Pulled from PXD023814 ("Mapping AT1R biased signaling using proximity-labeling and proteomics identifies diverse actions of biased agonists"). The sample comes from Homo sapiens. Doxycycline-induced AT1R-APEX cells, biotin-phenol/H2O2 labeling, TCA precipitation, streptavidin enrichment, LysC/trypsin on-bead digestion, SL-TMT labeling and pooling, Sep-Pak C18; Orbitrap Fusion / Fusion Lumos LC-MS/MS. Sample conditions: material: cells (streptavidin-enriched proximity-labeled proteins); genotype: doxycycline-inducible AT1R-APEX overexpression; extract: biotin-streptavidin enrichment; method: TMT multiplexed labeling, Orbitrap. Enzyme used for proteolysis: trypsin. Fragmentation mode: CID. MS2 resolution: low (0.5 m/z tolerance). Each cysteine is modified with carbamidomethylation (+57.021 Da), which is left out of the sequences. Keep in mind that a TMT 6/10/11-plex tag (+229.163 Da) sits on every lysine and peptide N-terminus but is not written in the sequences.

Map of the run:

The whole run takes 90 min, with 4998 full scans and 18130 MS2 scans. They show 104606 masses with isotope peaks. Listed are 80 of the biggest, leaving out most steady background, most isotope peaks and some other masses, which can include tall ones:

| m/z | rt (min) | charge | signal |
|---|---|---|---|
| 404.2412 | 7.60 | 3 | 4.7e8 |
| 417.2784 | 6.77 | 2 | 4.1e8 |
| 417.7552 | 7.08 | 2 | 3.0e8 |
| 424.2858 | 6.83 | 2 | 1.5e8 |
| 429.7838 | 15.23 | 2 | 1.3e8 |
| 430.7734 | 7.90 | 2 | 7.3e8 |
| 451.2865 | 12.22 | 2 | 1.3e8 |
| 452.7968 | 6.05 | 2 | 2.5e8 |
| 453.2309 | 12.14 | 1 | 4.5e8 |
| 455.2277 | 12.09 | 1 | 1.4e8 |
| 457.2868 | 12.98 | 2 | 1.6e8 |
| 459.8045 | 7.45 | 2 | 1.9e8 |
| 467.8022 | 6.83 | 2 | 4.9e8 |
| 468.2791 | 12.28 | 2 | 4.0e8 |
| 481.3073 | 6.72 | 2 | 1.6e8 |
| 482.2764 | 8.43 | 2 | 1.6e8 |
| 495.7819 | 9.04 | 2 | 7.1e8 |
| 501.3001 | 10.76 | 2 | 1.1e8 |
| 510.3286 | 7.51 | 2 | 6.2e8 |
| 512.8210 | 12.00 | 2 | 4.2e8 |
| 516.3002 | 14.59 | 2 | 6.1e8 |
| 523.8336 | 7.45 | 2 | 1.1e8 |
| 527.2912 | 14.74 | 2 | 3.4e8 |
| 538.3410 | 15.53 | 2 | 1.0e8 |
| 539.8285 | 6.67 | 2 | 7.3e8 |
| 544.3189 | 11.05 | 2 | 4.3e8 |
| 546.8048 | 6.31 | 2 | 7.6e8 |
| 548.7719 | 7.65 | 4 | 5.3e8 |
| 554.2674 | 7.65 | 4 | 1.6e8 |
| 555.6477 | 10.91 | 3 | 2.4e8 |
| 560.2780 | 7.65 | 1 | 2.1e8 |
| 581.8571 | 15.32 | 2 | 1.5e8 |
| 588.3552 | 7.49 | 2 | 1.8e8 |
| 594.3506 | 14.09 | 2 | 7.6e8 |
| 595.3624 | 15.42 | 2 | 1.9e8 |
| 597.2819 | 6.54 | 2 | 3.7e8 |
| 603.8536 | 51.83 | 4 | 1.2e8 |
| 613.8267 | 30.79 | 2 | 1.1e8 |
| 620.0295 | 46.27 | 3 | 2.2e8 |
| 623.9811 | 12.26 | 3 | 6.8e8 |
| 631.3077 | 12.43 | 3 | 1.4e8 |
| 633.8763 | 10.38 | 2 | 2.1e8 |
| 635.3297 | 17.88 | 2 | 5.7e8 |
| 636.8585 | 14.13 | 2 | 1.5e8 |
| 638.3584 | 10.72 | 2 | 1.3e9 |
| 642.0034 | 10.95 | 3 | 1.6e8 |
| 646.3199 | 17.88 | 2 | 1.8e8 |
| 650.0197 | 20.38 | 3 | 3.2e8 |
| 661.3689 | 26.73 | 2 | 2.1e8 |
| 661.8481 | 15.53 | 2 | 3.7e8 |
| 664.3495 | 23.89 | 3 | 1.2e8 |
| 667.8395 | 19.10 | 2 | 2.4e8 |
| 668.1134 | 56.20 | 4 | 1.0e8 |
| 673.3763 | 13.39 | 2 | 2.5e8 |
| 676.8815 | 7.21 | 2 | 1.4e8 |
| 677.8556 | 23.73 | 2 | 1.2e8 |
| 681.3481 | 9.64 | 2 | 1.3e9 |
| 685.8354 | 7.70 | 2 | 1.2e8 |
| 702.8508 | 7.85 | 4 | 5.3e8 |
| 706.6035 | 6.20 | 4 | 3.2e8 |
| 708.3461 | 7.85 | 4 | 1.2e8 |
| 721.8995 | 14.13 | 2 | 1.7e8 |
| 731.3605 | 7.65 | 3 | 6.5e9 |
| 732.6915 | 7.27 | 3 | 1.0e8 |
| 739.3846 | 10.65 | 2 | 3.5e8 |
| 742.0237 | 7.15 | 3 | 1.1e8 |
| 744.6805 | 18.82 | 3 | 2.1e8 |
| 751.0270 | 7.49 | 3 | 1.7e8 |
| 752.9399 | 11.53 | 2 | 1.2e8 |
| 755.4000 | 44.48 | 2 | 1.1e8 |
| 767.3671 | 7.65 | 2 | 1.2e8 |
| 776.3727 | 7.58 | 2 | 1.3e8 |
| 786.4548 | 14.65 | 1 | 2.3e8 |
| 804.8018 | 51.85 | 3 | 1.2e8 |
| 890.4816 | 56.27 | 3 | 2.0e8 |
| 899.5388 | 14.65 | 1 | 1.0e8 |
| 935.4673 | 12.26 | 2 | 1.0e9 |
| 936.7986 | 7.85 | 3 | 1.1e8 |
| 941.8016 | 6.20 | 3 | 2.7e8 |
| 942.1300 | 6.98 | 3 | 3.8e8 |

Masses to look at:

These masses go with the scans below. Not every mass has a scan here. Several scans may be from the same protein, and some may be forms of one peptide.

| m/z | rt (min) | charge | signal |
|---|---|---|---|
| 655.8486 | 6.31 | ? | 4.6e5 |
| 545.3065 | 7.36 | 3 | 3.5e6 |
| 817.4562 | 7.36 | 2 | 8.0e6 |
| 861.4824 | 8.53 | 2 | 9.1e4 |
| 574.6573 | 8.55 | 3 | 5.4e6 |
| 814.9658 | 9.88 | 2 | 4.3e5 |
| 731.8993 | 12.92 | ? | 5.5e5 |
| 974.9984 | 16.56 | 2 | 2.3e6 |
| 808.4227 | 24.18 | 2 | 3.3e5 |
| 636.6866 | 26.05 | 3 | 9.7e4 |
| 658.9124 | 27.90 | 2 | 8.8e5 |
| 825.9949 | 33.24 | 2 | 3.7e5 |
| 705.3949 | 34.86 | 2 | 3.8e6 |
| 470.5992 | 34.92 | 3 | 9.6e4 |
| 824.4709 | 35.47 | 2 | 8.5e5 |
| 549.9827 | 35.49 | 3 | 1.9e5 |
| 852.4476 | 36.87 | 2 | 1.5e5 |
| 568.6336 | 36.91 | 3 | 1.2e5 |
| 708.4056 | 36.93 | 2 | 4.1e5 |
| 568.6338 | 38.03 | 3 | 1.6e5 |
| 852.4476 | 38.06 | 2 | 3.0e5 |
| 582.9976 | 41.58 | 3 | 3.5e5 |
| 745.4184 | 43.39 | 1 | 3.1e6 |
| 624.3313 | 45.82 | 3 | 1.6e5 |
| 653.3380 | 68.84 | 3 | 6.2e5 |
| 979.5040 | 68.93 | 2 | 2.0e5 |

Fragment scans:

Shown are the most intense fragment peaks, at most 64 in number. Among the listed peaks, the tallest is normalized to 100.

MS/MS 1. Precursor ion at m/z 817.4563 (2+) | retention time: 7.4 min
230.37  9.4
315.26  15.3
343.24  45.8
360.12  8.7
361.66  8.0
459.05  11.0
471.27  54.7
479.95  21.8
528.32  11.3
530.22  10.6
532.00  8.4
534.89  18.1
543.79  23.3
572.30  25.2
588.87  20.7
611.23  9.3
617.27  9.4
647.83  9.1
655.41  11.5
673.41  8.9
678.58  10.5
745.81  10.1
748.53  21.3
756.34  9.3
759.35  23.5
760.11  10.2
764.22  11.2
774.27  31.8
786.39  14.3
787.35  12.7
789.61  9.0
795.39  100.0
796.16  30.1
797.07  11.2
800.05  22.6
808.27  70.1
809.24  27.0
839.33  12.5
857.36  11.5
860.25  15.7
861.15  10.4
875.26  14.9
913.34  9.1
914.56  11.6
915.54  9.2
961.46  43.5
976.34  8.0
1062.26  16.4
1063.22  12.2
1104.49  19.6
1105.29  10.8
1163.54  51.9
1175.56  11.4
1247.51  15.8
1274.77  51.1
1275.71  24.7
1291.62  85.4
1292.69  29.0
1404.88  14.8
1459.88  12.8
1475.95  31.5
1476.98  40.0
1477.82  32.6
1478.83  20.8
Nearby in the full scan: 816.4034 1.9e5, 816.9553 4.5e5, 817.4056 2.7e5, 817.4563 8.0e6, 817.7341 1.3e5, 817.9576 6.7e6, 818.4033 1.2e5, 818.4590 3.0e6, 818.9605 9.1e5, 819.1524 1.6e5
Annotated peaks: 315.26 (a1); 343.24 (b1); 360.12 (y3); 471.27 (b2); 530.22 (y5); 532.00 (y10^2); 572.30 (b3); 655.41 (b4-18); 673.41 (b4); 756.34 (b5-18); 759.35 (y7); 774.27 (b5); 808.27 (precursor-18^2); 857.36 (b6-18); 961.46 (y9); 976.34 (b7); 1104.49 (b8); 1105.29 (b8 iso1); 1163.54 (y11); 1175.56 (b9); 1274.77 (b10); 1275.71 (b10 iso1); 1291.62 (y12); 1292.69 (y12 iso1); 1459.88 (b12)
Candidate: IQTTTTTQAVQGR, secure, 99%
From: Neurobeachin (NBEA, Q8NFP9)

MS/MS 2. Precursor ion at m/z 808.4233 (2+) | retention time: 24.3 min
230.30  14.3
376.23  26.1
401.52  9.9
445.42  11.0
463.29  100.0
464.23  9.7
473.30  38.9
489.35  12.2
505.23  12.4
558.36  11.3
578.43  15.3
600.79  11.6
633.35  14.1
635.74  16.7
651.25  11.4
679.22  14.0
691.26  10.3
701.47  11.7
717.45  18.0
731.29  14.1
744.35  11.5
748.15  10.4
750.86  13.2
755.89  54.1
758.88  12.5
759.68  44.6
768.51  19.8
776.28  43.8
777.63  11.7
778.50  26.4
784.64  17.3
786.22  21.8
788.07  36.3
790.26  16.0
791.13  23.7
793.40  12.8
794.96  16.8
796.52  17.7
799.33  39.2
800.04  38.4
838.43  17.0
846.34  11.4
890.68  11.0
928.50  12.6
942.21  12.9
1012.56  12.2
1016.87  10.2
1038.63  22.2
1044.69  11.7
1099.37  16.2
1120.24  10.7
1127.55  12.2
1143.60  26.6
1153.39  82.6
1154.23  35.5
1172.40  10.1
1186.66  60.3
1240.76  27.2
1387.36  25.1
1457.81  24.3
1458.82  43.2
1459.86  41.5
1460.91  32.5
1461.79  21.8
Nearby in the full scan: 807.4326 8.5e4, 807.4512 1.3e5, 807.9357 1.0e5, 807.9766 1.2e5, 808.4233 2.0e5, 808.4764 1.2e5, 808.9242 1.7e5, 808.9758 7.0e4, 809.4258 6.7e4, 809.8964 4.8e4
Annotated peaks: 376.23 (y1); 445.42 (a2 or y2-18); 463.29 (y2); 464.23 (y2 iso1); 473.30 (b2); 578.43 (y3); 691.26 (y4); 778.50 (b5); 799.33 (precursor-18^2); 838.43 (y5); 1038.63 (b7 or y7-18); 1143.60 (y8); 1153.39 (b8); 1154.23 (b8 iso1); 1240.76 (b9 or y9-18)
Candidate: QDSSMFLDSK, secure, 99%
From: Arf-GAP with coiled-coil, ANK repeat and PH domain-containing protein 2 (ACAP2, Q15057)

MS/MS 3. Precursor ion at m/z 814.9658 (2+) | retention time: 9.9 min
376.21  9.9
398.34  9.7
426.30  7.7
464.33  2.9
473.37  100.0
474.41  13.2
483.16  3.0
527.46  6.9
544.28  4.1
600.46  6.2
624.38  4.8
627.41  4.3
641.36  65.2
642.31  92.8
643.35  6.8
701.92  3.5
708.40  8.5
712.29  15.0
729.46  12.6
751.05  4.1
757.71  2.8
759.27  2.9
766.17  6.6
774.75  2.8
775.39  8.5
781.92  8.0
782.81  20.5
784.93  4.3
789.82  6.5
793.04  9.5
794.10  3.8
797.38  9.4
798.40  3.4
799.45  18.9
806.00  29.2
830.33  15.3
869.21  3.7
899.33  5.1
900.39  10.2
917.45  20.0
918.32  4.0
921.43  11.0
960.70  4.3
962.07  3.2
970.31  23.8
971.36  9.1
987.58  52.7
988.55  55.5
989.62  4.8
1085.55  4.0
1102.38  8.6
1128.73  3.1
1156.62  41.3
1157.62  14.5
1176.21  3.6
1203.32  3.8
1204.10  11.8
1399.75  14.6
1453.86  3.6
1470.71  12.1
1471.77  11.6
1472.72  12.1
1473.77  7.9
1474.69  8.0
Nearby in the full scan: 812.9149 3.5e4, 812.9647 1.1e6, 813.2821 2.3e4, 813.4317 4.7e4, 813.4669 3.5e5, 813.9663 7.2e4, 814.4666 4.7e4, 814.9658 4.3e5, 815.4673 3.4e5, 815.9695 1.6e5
Annotated peaks: 376.21 (y1); 398.34 (a2); 426.30 (b2); 473.37 (y2); 474.41 (y2 iso1); 544.28 (y3); 641.36 (y4); 642.31 (b4); 643.35 (b4 iso1); 712.29 (y5); 729.46 (b5); 799.45 (y6); 806.00 (precursor-18^2); 830.33 (b6); 899.33 (b7-18); 900.39 (y7); 917.45 (b7); 918.32 (b7 iso1); 987.58 (y8); 988.55 (b8); 989.62 (b8 iso1); 1102.38 (y9); 1156.62 (b10); 1157.62 (b10 iso1)
Candidate: PVTDSTSAPAPK, secure, 99%
From: Intersectin-1 (ITSN1, Q15811)

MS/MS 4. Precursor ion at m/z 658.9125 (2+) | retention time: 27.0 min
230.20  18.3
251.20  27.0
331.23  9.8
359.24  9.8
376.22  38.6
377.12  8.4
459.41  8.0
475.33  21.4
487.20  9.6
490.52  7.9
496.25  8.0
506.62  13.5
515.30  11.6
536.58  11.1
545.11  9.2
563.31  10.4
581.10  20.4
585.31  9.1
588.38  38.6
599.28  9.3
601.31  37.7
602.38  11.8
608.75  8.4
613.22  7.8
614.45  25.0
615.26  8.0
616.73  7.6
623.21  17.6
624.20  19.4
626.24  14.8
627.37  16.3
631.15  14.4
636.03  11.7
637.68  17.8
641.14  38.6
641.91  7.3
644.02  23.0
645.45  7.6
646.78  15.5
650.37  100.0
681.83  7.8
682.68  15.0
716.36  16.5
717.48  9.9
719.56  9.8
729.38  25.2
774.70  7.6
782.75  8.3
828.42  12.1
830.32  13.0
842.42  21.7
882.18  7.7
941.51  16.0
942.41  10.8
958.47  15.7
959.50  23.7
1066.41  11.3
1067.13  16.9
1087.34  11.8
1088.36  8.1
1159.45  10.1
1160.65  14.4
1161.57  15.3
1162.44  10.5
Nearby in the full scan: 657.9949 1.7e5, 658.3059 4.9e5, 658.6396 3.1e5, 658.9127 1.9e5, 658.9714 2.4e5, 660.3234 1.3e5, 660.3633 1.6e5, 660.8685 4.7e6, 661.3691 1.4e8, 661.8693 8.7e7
Annotated peaks: 331.23 (a1); 359.24 (b1 or y1-17); 376.22 (y1); 377.12 (y1 iso1); 475.33 (y2); 588.38 (y3); 601.31 (b3); 602.38 (b3 iso1); 716.36 (y4); 717.48 (y4 iso1); 729.38 (b4); 828.42 (y5-17); 842.42 (b5); 941.51 (b6); 942.41 (b6 iso1); 958.47 (y6)
Candidate: ELEQIVK, probable, 95%
From: Protein salvador homolog 1 (SAV1, Q9H4B6)

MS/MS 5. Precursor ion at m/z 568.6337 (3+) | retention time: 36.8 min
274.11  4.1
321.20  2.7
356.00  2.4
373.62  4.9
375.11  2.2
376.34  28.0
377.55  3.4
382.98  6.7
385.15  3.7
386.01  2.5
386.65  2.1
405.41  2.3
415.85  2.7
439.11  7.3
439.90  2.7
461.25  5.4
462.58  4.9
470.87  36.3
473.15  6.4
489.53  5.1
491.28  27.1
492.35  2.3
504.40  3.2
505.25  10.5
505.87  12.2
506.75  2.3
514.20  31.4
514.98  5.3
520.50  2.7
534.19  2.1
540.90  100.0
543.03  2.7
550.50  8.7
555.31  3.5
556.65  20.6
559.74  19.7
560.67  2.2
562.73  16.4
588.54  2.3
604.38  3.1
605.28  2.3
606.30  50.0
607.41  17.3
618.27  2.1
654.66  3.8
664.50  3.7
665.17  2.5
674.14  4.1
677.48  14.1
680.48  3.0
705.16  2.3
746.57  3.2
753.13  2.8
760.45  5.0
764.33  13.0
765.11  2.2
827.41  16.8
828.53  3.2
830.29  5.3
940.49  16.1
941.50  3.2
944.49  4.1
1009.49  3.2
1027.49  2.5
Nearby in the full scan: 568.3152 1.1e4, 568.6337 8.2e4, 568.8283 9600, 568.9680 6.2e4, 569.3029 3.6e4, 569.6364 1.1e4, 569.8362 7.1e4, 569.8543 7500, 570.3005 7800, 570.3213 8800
Annotated peaks: 376.34 (y1); 470.87 (b6^2); 491.28 (y2); 492.35 (y2 iso1); 505.25 (b7-18^2); 514.20 (b7^2); 540.90 (b8-18^2); 556.65 (y8^2); 562.73 (precursor-18^3); 606.30 (y3); 677.48 (y4); 680.48 (b4); 764.33 (y5); 827.41 (b5); 828.53 (b5 iso1); 940.49 (b6); 941.50 (b6 iso1); 1009.49 (b7-18); 1027.49 (b7)
Candidate: AYESFLSADDK, secure, 99%
From: Microtubule-associated protein 1B (MAP1B, P46821)

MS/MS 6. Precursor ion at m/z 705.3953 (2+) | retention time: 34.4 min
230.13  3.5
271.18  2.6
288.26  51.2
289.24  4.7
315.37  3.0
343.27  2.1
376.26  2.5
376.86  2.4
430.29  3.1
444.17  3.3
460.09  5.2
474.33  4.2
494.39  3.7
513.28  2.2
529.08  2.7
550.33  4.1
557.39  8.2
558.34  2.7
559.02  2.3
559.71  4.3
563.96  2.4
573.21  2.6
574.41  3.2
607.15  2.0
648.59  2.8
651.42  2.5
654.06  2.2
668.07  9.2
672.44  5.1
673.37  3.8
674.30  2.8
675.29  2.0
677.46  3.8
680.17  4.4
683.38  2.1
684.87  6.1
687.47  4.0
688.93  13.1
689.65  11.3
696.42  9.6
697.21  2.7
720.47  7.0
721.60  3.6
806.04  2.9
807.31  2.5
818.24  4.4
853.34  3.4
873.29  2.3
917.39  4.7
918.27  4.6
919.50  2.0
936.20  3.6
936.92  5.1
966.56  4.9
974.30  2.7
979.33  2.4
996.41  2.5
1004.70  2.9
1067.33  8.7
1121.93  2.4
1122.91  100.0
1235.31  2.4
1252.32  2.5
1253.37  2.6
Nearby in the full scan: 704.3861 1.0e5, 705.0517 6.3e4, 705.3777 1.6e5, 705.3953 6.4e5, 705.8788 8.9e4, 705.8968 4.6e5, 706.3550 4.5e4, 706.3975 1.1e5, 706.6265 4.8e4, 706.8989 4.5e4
Annotated peaks: 271.18 (y2-17); 288.26 (y2); 315.37 (a1); 343.27 (b1); 474.33 (y4); 557.39 (b3); 558.34 (b3 iso1); 672.44 (y6-18); 696.42 (precursor-18^2); 720.47 (b4); 721.60 (b4 iso1); 966.56 (y8)
Candidate: LTIYSEADLR, secure, 99%
From: Pericentriolar material 1 protein (PCM1, Q15154)

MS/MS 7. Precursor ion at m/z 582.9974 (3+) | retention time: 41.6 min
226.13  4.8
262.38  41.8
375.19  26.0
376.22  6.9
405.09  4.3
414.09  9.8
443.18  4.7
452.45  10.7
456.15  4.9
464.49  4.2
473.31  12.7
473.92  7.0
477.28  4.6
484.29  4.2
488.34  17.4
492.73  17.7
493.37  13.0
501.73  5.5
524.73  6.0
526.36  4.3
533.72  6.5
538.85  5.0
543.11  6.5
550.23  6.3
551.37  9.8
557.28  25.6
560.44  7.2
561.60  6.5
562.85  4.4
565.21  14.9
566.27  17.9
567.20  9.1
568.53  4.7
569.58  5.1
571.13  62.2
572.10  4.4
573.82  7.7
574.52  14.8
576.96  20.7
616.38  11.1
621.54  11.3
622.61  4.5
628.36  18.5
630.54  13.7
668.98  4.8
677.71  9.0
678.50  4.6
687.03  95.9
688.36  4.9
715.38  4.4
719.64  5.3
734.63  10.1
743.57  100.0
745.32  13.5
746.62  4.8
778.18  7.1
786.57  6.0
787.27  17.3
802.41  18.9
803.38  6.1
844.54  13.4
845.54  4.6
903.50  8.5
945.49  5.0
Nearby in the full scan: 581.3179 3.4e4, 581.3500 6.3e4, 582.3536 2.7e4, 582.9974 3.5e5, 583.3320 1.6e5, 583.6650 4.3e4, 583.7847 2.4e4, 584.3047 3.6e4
Annotated peaks: 262.38 (y2); 375.19 (y3); 376.22 (y3 iso1); 452.45 (y8^2); 473.31 (b7^2); 488.34 (y4); 492.73 (b8-18^2); 501.73 (b8^2); 551.37 (y10-18^2); 557.28 (b3); 560.44 (y10^2); 566.27 (b9^2); 576.96 (precursor-18^3); 616.38 (y5); 621.54 (b10-18^2); 628.36 (b4); 630.54 (b10^2); 687.03 (b11^2); 715.38 (b5); 734.63 (b12-18^2); 743.57 (b12^2); 745.32 (y6); 787.27 (b13^2); 802.41 (y7); 803.38 (y7 iso1); 844.54 (b6); 845.54 (b6 iso1); 903.50 (y8); 945.49 (b7)
Candidate: LITASETGEQLISR, secure, 99%
From: Tetratricopeptide repeat protein 28 (TTC28, Q96AY4)

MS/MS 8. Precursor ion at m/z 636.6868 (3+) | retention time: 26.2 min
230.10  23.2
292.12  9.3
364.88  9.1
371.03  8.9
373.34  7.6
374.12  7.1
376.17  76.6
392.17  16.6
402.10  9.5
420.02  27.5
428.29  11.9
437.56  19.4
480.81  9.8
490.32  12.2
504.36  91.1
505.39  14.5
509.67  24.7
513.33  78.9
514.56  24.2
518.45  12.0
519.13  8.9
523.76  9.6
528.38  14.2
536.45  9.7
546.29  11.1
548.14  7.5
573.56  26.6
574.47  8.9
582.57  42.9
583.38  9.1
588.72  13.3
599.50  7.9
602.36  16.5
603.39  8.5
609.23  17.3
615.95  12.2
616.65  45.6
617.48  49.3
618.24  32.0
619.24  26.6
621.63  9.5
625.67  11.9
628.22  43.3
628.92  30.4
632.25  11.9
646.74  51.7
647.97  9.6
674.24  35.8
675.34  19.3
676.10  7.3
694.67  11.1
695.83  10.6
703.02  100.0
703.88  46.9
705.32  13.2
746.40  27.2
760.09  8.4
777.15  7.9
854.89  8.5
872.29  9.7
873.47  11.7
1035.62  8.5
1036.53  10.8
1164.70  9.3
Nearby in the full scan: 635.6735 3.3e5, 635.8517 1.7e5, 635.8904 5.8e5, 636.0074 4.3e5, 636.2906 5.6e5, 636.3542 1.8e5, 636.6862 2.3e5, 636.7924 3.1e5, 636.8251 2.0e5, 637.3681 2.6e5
Annotated peaks: 373.34 (y4^2); 376.17 (y1); 504.36 (y2); 505.39 (y2 iso1); 518.45 (b7^2); 519.13 (y6^2); 582.57 (b8^2); 599.50 (y3-18); 617.48 (y3); 646.74 (b9^2); 674.24 (b4); 675.34 (b4 iso1); 703.02 (b10^2); 872.29 (b6); 873.47 (y5); 1035.62 (b7); 1036.53 (y6)
Candidate: DSLEPTYQQLQK, secure, 99%
From: Tetratricopeptide repeat protein 28 (TTC28, Q96AY4)

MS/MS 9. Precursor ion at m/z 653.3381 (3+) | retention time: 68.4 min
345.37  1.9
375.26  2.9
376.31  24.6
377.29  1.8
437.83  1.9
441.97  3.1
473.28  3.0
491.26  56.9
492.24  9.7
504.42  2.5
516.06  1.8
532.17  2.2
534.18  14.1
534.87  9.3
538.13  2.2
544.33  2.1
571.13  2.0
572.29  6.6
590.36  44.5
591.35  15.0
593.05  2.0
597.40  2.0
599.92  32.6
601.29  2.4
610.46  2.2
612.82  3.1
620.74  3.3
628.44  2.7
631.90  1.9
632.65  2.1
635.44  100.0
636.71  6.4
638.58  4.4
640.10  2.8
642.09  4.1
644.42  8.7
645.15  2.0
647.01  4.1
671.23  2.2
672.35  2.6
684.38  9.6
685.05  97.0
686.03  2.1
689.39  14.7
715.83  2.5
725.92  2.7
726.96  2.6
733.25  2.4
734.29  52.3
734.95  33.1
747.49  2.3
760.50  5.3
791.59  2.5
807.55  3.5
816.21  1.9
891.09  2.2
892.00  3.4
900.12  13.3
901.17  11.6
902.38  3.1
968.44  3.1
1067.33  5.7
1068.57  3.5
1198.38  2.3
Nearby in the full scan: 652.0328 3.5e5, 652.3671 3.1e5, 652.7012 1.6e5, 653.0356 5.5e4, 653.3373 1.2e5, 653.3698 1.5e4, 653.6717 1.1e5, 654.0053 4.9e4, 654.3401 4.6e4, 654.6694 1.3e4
Annotated peaks: 376.31 (y1); 377.29 (y1 iso1); 473.28 (y2-18); 491.26 (y2); 492.24 (y2 iso1); 534.18 (b7^2); 572.29 (y3-18); 590.36 (y3); 591.35 (y3 iso1); 599.92 (b8^2); 635.44 (b9^2); 685.05 (b10^2); 689.39 (y4); 734.29 (b11^2); 734.95 (y11^2); 760.50 (y5); 968.44 (b6)
Candidate: MEAEDYVMAVVDK, secure, 99%
From: Microtubule-associated protein 1B (MAP1B, P46821)

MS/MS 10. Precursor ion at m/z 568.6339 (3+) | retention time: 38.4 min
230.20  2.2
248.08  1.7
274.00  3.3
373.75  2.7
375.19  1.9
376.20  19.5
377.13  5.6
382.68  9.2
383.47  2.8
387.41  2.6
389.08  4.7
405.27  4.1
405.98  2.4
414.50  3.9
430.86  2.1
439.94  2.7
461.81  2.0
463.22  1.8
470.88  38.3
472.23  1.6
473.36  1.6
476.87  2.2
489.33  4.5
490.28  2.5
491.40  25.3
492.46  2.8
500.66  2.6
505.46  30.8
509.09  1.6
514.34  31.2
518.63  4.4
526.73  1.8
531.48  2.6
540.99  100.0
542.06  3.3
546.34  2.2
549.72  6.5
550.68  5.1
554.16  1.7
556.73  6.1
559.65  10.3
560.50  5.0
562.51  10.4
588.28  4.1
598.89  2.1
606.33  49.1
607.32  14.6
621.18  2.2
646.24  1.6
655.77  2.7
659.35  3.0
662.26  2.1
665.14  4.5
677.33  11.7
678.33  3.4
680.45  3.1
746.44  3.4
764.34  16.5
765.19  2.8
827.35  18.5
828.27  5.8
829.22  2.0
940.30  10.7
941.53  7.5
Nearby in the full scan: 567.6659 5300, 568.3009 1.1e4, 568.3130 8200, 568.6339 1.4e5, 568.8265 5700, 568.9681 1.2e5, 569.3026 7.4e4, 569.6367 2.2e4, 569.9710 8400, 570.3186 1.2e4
The same precursor as scan 5, but 2 min later. Shared peaks include that scan's b6, b6^2, b7^2, y1, y2, y3, y4 and y5.
Annotated peaks: 376.20 (y1); 377.13 (y1 iso1); 382.68 (y5^2); 470.88 (b6^2); 491.40 (y2); 492.46 (y2 iso1); 505.46 (b7-18^2); 514.34 (b7^2); 540.99 (b8-18^2); 549.72 (b8^2); 562.51 (precursor-18^3); 588.28 (y3-18); 606.33 (y3); 659.35 (y4-18); 662.26 (b4-18); 677.33 (y4); 678.33 (y4 iso1); 764.34 (y5); 765.19 (y5 iso1); 827.35 (b5); 828.27 (b5 iso1); 940.30 (b6)
Candidate: AYESFLSADDK, secure, 99%
From: Microtubule-associated protein 1B (MAP1B, P46821)

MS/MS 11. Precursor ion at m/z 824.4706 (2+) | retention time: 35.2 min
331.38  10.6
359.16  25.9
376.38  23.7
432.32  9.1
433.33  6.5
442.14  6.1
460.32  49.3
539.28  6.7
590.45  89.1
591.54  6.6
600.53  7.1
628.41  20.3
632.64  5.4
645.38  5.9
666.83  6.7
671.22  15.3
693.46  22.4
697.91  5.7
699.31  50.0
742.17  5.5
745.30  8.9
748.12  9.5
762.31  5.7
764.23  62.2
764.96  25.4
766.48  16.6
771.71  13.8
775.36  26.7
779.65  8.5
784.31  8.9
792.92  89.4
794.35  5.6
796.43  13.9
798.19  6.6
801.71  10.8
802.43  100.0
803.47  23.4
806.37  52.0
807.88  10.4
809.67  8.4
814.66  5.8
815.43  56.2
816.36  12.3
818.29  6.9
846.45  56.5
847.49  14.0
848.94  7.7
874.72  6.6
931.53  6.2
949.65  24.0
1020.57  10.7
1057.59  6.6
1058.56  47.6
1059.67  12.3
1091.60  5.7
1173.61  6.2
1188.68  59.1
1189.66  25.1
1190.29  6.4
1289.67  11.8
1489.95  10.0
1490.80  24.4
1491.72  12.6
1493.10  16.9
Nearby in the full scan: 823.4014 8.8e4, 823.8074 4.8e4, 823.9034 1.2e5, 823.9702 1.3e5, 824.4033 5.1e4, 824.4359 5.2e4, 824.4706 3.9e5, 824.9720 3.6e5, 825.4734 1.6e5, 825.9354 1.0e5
Annotated peaks: 331.38 (a1); 359.16 (b1); 376.38 (y1); 432.32 (a2); 442.14 (b2-18); 460.32 (b2); 539.28 (b3-18); 590.45 (y3); 591.54 (y3 iso1); 628.41 (b4); 645.38 (y10^2); 699.31 (b5); 802.43 (y5); 803.47 (y5 iso1); 815.43 (precursor-18^2); 846.45 (b6); 847.49 (b6 iso1); 931.53 (y6-18); 949.65 (y6); 1020.57 (y7); 1058.56 (b8); 1059.67 (b8 iso1); 1091.60 (y8); 1188.68 (y9); 1189.66 (y9 iso1); 1289.67 (y10)
Candidate: ETPAAFPDTIK, secure, 99%
From: Neurobeachin (NBEA, Q8NFP9)

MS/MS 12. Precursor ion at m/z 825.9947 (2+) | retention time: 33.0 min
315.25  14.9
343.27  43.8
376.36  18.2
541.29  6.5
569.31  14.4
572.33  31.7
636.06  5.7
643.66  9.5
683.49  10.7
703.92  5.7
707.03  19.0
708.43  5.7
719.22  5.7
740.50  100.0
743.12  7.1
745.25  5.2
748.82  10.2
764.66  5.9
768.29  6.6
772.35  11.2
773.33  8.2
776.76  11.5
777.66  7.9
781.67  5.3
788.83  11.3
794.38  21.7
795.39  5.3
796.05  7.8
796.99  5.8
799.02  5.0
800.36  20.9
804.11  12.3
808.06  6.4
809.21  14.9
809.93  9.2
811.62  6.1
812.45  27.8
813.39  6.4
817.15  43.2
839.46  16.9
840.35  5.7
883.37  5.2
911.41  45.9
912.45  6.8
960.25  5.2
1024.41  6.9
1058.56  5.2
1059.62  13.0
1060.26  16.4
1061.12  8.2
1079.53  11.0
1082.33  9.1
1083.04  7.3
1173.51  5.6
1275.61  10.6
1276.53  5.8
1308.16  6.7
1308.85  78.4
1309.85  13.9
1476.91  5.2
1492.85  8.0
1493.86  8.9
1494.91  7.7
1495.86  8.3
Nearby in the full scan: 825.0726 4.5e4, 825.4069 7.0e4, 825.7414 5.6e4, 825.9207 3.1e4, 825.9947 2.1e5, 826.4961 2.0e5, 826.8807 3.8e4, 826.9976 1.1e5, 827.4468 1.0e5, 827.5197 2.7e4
Annotated peaks: 315.25 (a1); 343.27 (b1); 376.36 (y1); 541.29 (a3); 569.31 (b3); 572.33 (y3); 643.66 (y4); 683.49 (b4); 740.50 (y5); 794.38 (b5-18); 812.45 (b5); 813.39 (b5 iso1); 817.15 (precursor-18^2); 839.46 (y6); 840.35 (y6 iso1); 911.41 (b6); 912.45 (b6 iso1); 1079.53 (b8); 1275.61 (b10); 1276.53 (b10 iso1); 1308.85 (y10); 1309.85 (y10 iso1)
Candidate: IPENEVPAPVK, secure, 99%
From: Intersectin-1 (ITSN1, Q15811)

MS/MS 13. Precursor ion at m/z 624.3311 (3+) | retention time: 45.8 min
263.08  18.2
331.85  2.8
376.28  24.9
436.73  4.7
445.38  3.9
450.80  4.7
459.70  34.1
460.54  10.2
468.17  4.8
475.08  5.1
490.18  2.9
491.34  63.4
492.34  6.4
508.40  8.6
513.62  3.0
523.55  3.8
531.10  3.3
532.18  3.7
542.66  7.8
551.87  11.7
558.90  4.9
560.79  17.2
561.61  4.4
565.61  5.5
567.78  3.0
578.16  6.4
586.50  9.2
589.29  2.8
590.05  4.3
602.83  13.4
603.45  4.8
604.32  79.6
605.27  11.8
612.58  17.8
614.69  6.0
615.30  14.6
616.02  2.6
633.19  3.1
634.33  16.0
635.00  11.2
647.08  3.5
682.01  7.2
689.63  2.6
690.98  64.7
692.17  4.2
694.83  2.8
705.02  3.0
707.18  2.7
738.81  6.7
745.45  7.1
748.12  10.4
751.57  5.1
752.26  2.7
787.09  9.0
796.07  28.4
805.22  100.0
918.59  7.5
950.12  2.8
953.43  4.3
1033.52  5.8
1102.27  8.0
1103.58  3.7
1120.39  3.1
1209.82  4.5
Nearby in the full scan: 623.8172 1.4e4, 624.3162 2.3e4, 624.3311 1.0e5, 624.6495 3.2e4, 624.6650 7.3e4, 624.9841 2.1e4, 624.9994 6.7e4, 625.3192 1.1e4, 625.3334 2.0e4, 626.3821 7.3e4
Annotated peaks: 376.28 (y1); 459.70 (b7^2); 491.34 (y2); 492.34 (y2 iso1); 508.40 (b8-18^2); 532.18 (b3); 551.87 (b9-18^2); 560.79 (b9^2); 604.32 (y3); 605.27 (y3 iso1); 615.30 (b4-18); 633.19 (b4); 634.33 (b10^2); 690.98 (b11^2); 748.12 (b5 or b12^2); 751.57 (y4); 805.22 (b6); 918.59 (b7); 953.43 (y6); 1033.52 (b8); 1120.39 (b9)
Candidate: TSNTDGIDSFLDK, secure, 99%
From: Long-chain fatty acid transport protein 2 (SLC27A2, O14975)

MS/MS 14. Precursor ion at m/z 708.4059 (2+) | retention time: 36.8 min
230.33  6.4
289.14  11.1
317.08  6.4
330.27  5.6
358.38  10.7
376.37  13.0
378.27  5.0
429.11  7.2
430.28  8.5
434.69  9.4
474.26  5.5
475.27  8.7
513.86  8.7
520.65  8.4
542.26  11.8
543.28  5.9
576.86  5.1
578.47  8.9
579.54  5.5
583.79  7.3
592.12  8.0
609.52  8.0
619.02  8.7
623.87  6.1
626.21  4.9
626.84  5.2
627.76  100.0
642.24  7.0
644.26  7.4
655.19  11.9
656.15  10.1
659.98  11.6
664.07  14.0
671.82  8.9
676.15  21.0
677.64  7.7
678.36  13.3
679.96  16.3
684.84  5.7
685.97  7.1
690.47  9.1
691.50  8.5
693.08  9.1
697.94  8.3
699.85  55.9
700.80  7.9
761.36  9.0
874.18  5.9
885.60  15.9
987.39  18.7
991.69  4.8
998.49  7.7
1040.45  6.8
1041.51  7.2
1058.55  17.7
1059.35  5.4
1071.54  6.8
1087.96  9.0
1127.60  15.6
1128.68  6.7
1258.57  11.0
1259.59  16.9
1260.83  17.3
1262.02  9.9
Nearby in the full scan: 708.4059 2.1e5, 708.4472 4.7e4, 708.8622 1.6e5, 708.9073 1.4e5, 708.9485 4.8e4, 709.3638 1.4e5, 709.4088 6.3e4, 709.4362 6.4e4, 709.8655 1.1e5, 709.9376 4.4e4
Annotated peaks: 289.14 (y2); 330.27 (a1); 358.38 (b1); 429.11 (b2); 542.26 (b3); 642.24 (y5-18); 655.19 (b4); 761.36 (y6); 885.60 (b6); 987.39 (y8); 998.49 (b7); 1040.45 (y9-18); 1041.51 (y9-17); 1058.55 (y9); 1127.60 (b8); 1128.68 (b8 iso1)
Candidate: QALLTELENR, secure, 99%
From: Protein salvador homolog 1 (SAV1, Q9H4B6)

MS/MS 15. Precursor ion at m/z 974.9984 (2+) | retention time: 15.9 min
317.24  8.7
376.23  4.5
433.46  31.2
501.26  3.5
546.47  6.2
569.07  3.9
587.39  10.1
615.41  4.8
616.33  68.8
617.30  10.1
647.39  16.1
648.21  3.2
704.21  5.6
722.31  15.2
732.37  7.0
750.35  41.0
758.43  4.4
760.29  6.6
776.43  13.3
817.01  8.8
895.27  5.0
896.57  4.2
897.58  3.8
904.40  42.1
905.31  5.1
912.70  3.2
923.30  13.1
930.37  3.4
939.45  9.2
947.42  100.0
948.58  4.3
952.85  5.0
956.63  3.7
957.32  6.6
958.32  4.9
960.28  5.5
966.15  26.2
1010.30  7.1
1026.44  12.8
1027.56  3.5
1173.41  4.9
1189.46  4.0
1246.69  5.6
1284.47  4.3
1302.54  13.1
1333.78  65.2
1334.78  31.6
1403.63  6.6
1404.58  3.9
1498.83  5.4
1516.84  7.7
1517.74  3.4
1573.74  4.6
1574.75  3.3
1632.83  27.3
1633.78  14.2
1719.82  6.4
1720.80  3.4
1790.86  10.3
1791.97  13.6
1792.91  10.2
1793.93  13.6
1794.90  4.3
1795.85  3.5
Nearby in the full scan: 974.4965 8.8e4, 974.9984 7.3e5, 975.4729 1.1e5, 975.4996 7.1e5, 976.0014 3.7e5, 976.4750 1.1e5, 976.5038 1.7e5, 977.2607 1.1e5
Annotated peaks: 317.24 (b1); 376.23 (y1); 433.46 (y2); 501.26 (b3); 546.47 (y3); 616.33 (b4); 617.30 (b4 iso1); 647.39 (y4); 648.21 (y4 iso1); 732.37 (a6); 758.43 (y5-18); 760.29 (b6); 776.43 (y5); 817.01 (y13^2); 923.30 (b7); 939.45 (y6); 966.15 (precursor-18^2); 1010.30 (b8); 1026.44 (y7); 1027.56 (y7 iso1); 1173.41 (b9); 1189.46 (y8); 1246.69 (y9); 1284.47 (b10-18); 1302.54 (b10); 1333.78 (y10); 1334.78 (y10 iso1); 1403.63 (b11); 1404.58 (b11 iso1); 1498.83 (b12-18); 1516.84 (b12); 1573.74 (b13); 1574.75 (b13 iso1); 1632.83 (y13); 1633.78 (y13 iso1)
Candidate: SPSDSGYSYETIGK, secure, 99%
From: Microtubule-associated protein 1B (MAP1B, P46821)

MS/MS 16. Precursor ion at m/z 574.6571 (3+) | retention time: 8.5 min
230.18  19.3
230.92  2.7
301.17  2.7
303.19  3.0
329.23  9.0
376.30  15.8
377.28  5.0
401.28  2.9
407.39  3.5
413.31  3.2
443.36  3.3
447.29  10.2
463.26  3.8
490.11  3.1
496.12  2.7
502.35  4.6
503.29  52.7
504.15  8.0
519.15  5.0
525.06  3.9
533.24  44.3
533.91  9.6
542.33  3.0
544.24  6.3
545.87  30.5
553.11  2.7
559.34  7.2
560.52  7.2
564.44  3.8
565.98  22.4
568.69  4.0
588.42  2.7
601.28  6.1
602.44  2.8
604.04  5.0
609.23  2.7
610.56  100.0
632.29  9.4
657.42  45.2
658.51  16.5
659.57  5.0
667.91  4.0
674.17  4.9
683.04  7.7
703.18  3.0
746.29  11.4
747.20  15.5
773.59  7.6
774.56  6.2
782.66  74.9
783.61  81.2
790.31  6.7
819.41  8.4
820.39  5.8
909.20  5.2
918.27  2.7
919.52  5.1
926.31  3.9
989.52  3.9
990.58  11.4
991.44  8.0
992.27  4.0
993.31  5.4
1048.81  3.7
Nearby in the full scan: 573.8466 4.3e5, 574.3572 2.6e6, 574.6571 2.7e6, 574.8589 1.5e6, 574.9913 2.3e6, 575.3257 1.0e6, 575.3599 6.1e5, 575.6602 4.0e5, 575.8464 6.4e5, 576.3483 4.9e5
Annotated peaks: 329.23 (y4^2); 376.30 (y1); 377.28 (y1 iso1); 447.29 (y2); 503.29 (b3); 504.15 (b3 iso1); 533.24 (b7^2); 542.33 (y3-18); 545.87 (y7^2); 610.56 (y8^2); 632.29 (b4); 657.42 (y4); 658.51 (y4 iso1); 667.91 (y9^2); 746.29 (b5)
Candidate: SADENYRPLAK, secure, 99%
From: Pericentriolar material 1 protein (PCM1, Q15154)

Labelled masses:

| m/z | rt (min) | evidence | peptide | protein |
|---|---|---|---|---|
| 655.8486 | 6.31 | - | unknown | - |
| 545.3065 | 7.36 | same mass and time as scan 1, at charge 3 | IQTTTTTQAVQGR | NBEA |
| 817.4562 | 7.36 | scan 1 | IQTTTTTQAVQGR | NBEA |
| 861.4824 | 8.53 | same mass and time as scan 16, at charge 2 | SADENYRPLAK | PCM1 |
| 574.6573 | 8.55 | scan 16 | SADENYRPLAK | PCM1 |
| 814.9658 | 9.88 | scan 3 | PVTDSTSAPAPK | ITSN1 |
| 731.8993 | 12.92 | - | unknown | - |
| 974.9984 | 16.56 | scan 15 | SPSDSGYSYETIGK | MAP1B |
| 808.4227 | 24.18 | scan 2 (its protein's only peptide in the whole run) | QDSSMFLDSK | ACAP2 (rests on one peptide) |
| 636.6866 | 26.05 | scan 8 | DSLEPTYQQLQK | TTC28 |
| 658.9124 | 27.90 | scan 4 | ELEQIVK | SAV1 |
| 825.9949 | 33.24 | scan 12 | IPENEVPAPVK | ITSN1 |
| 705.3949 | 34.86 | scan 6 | LTIYSEADLR | PCM1 |
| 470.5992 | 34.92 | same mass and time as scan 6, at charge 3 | LTIYSEADLR | PCM1 |
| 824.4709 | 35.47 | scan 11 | ETPAAFPDTIK | NBEA |
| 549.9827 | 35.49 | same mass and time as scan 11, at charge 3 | ETPAAFPDTIK | NBEA |
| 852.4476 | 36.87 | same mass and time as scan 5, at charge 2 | AYESFLSADDK | MAP1B |
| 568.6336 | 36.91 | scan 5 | AYESFLSADDK | MAP1B |
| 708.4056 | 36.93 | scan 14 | QALLTELENR | SAV1 |
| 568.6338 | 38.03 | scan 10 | AYESFLSADDK | MAP1B |
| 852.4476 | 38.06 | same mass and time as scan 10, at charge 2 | AYESFLSADDK | MAP1B |
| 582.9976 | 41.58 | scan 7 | LITASETGEQLISR | TTC28 |
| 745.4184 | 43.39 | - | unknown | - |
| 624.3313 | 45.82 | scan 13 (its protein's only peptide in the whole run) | TSNTDGIDSFLDK | SLC27A2 (rests on one peptide) |
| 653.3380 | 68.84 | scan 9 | MEAEDYVMAVVDK | MAP1B |
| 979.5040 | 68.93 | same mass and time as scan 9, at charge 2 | MEAEDYVMAVVDK | MAP1B |

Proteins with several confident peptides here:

- Scans 1 and 11: 2 peptides of Neurobeachin (NBEA, Q8NFP9). These scans cover residues 1280-1292 and 1643-1653 of its 2946 residues.
- Scans 3 and 12: 2 peptides of Intersectin-1 (ITSN1, Q15811). These scans cover residues 804-826 of its 1721 residues.
- Scans 4 and 14: 2 peptides of Protein salvador homolog 1 (SAV1, Q9H4B6). These scans cover residues 346-352 and 359-368 of its 383 residues.
- Scans 5, 9, 10 and 15: 3 peptides of Microtubule-associated protein 1B (MAP1B, P46821). These scans cover residues 1039-1051, 1409-1419 and 1915-1928 of its 2468 residues.
- Scans 6 and 16: 2 peptides of Pericentriolar material 1 protein (PCM1, Q15154). These scans cover residues 960-970 and 1973-1982 of its 2024 residues.
- Scans 7 and 8: 2 peptides of Tetratricopeptide repeat protein 28 (TTC28, Q96AY4). These scans cover residues 177-188 and 1838-1851 of its 2481 residues.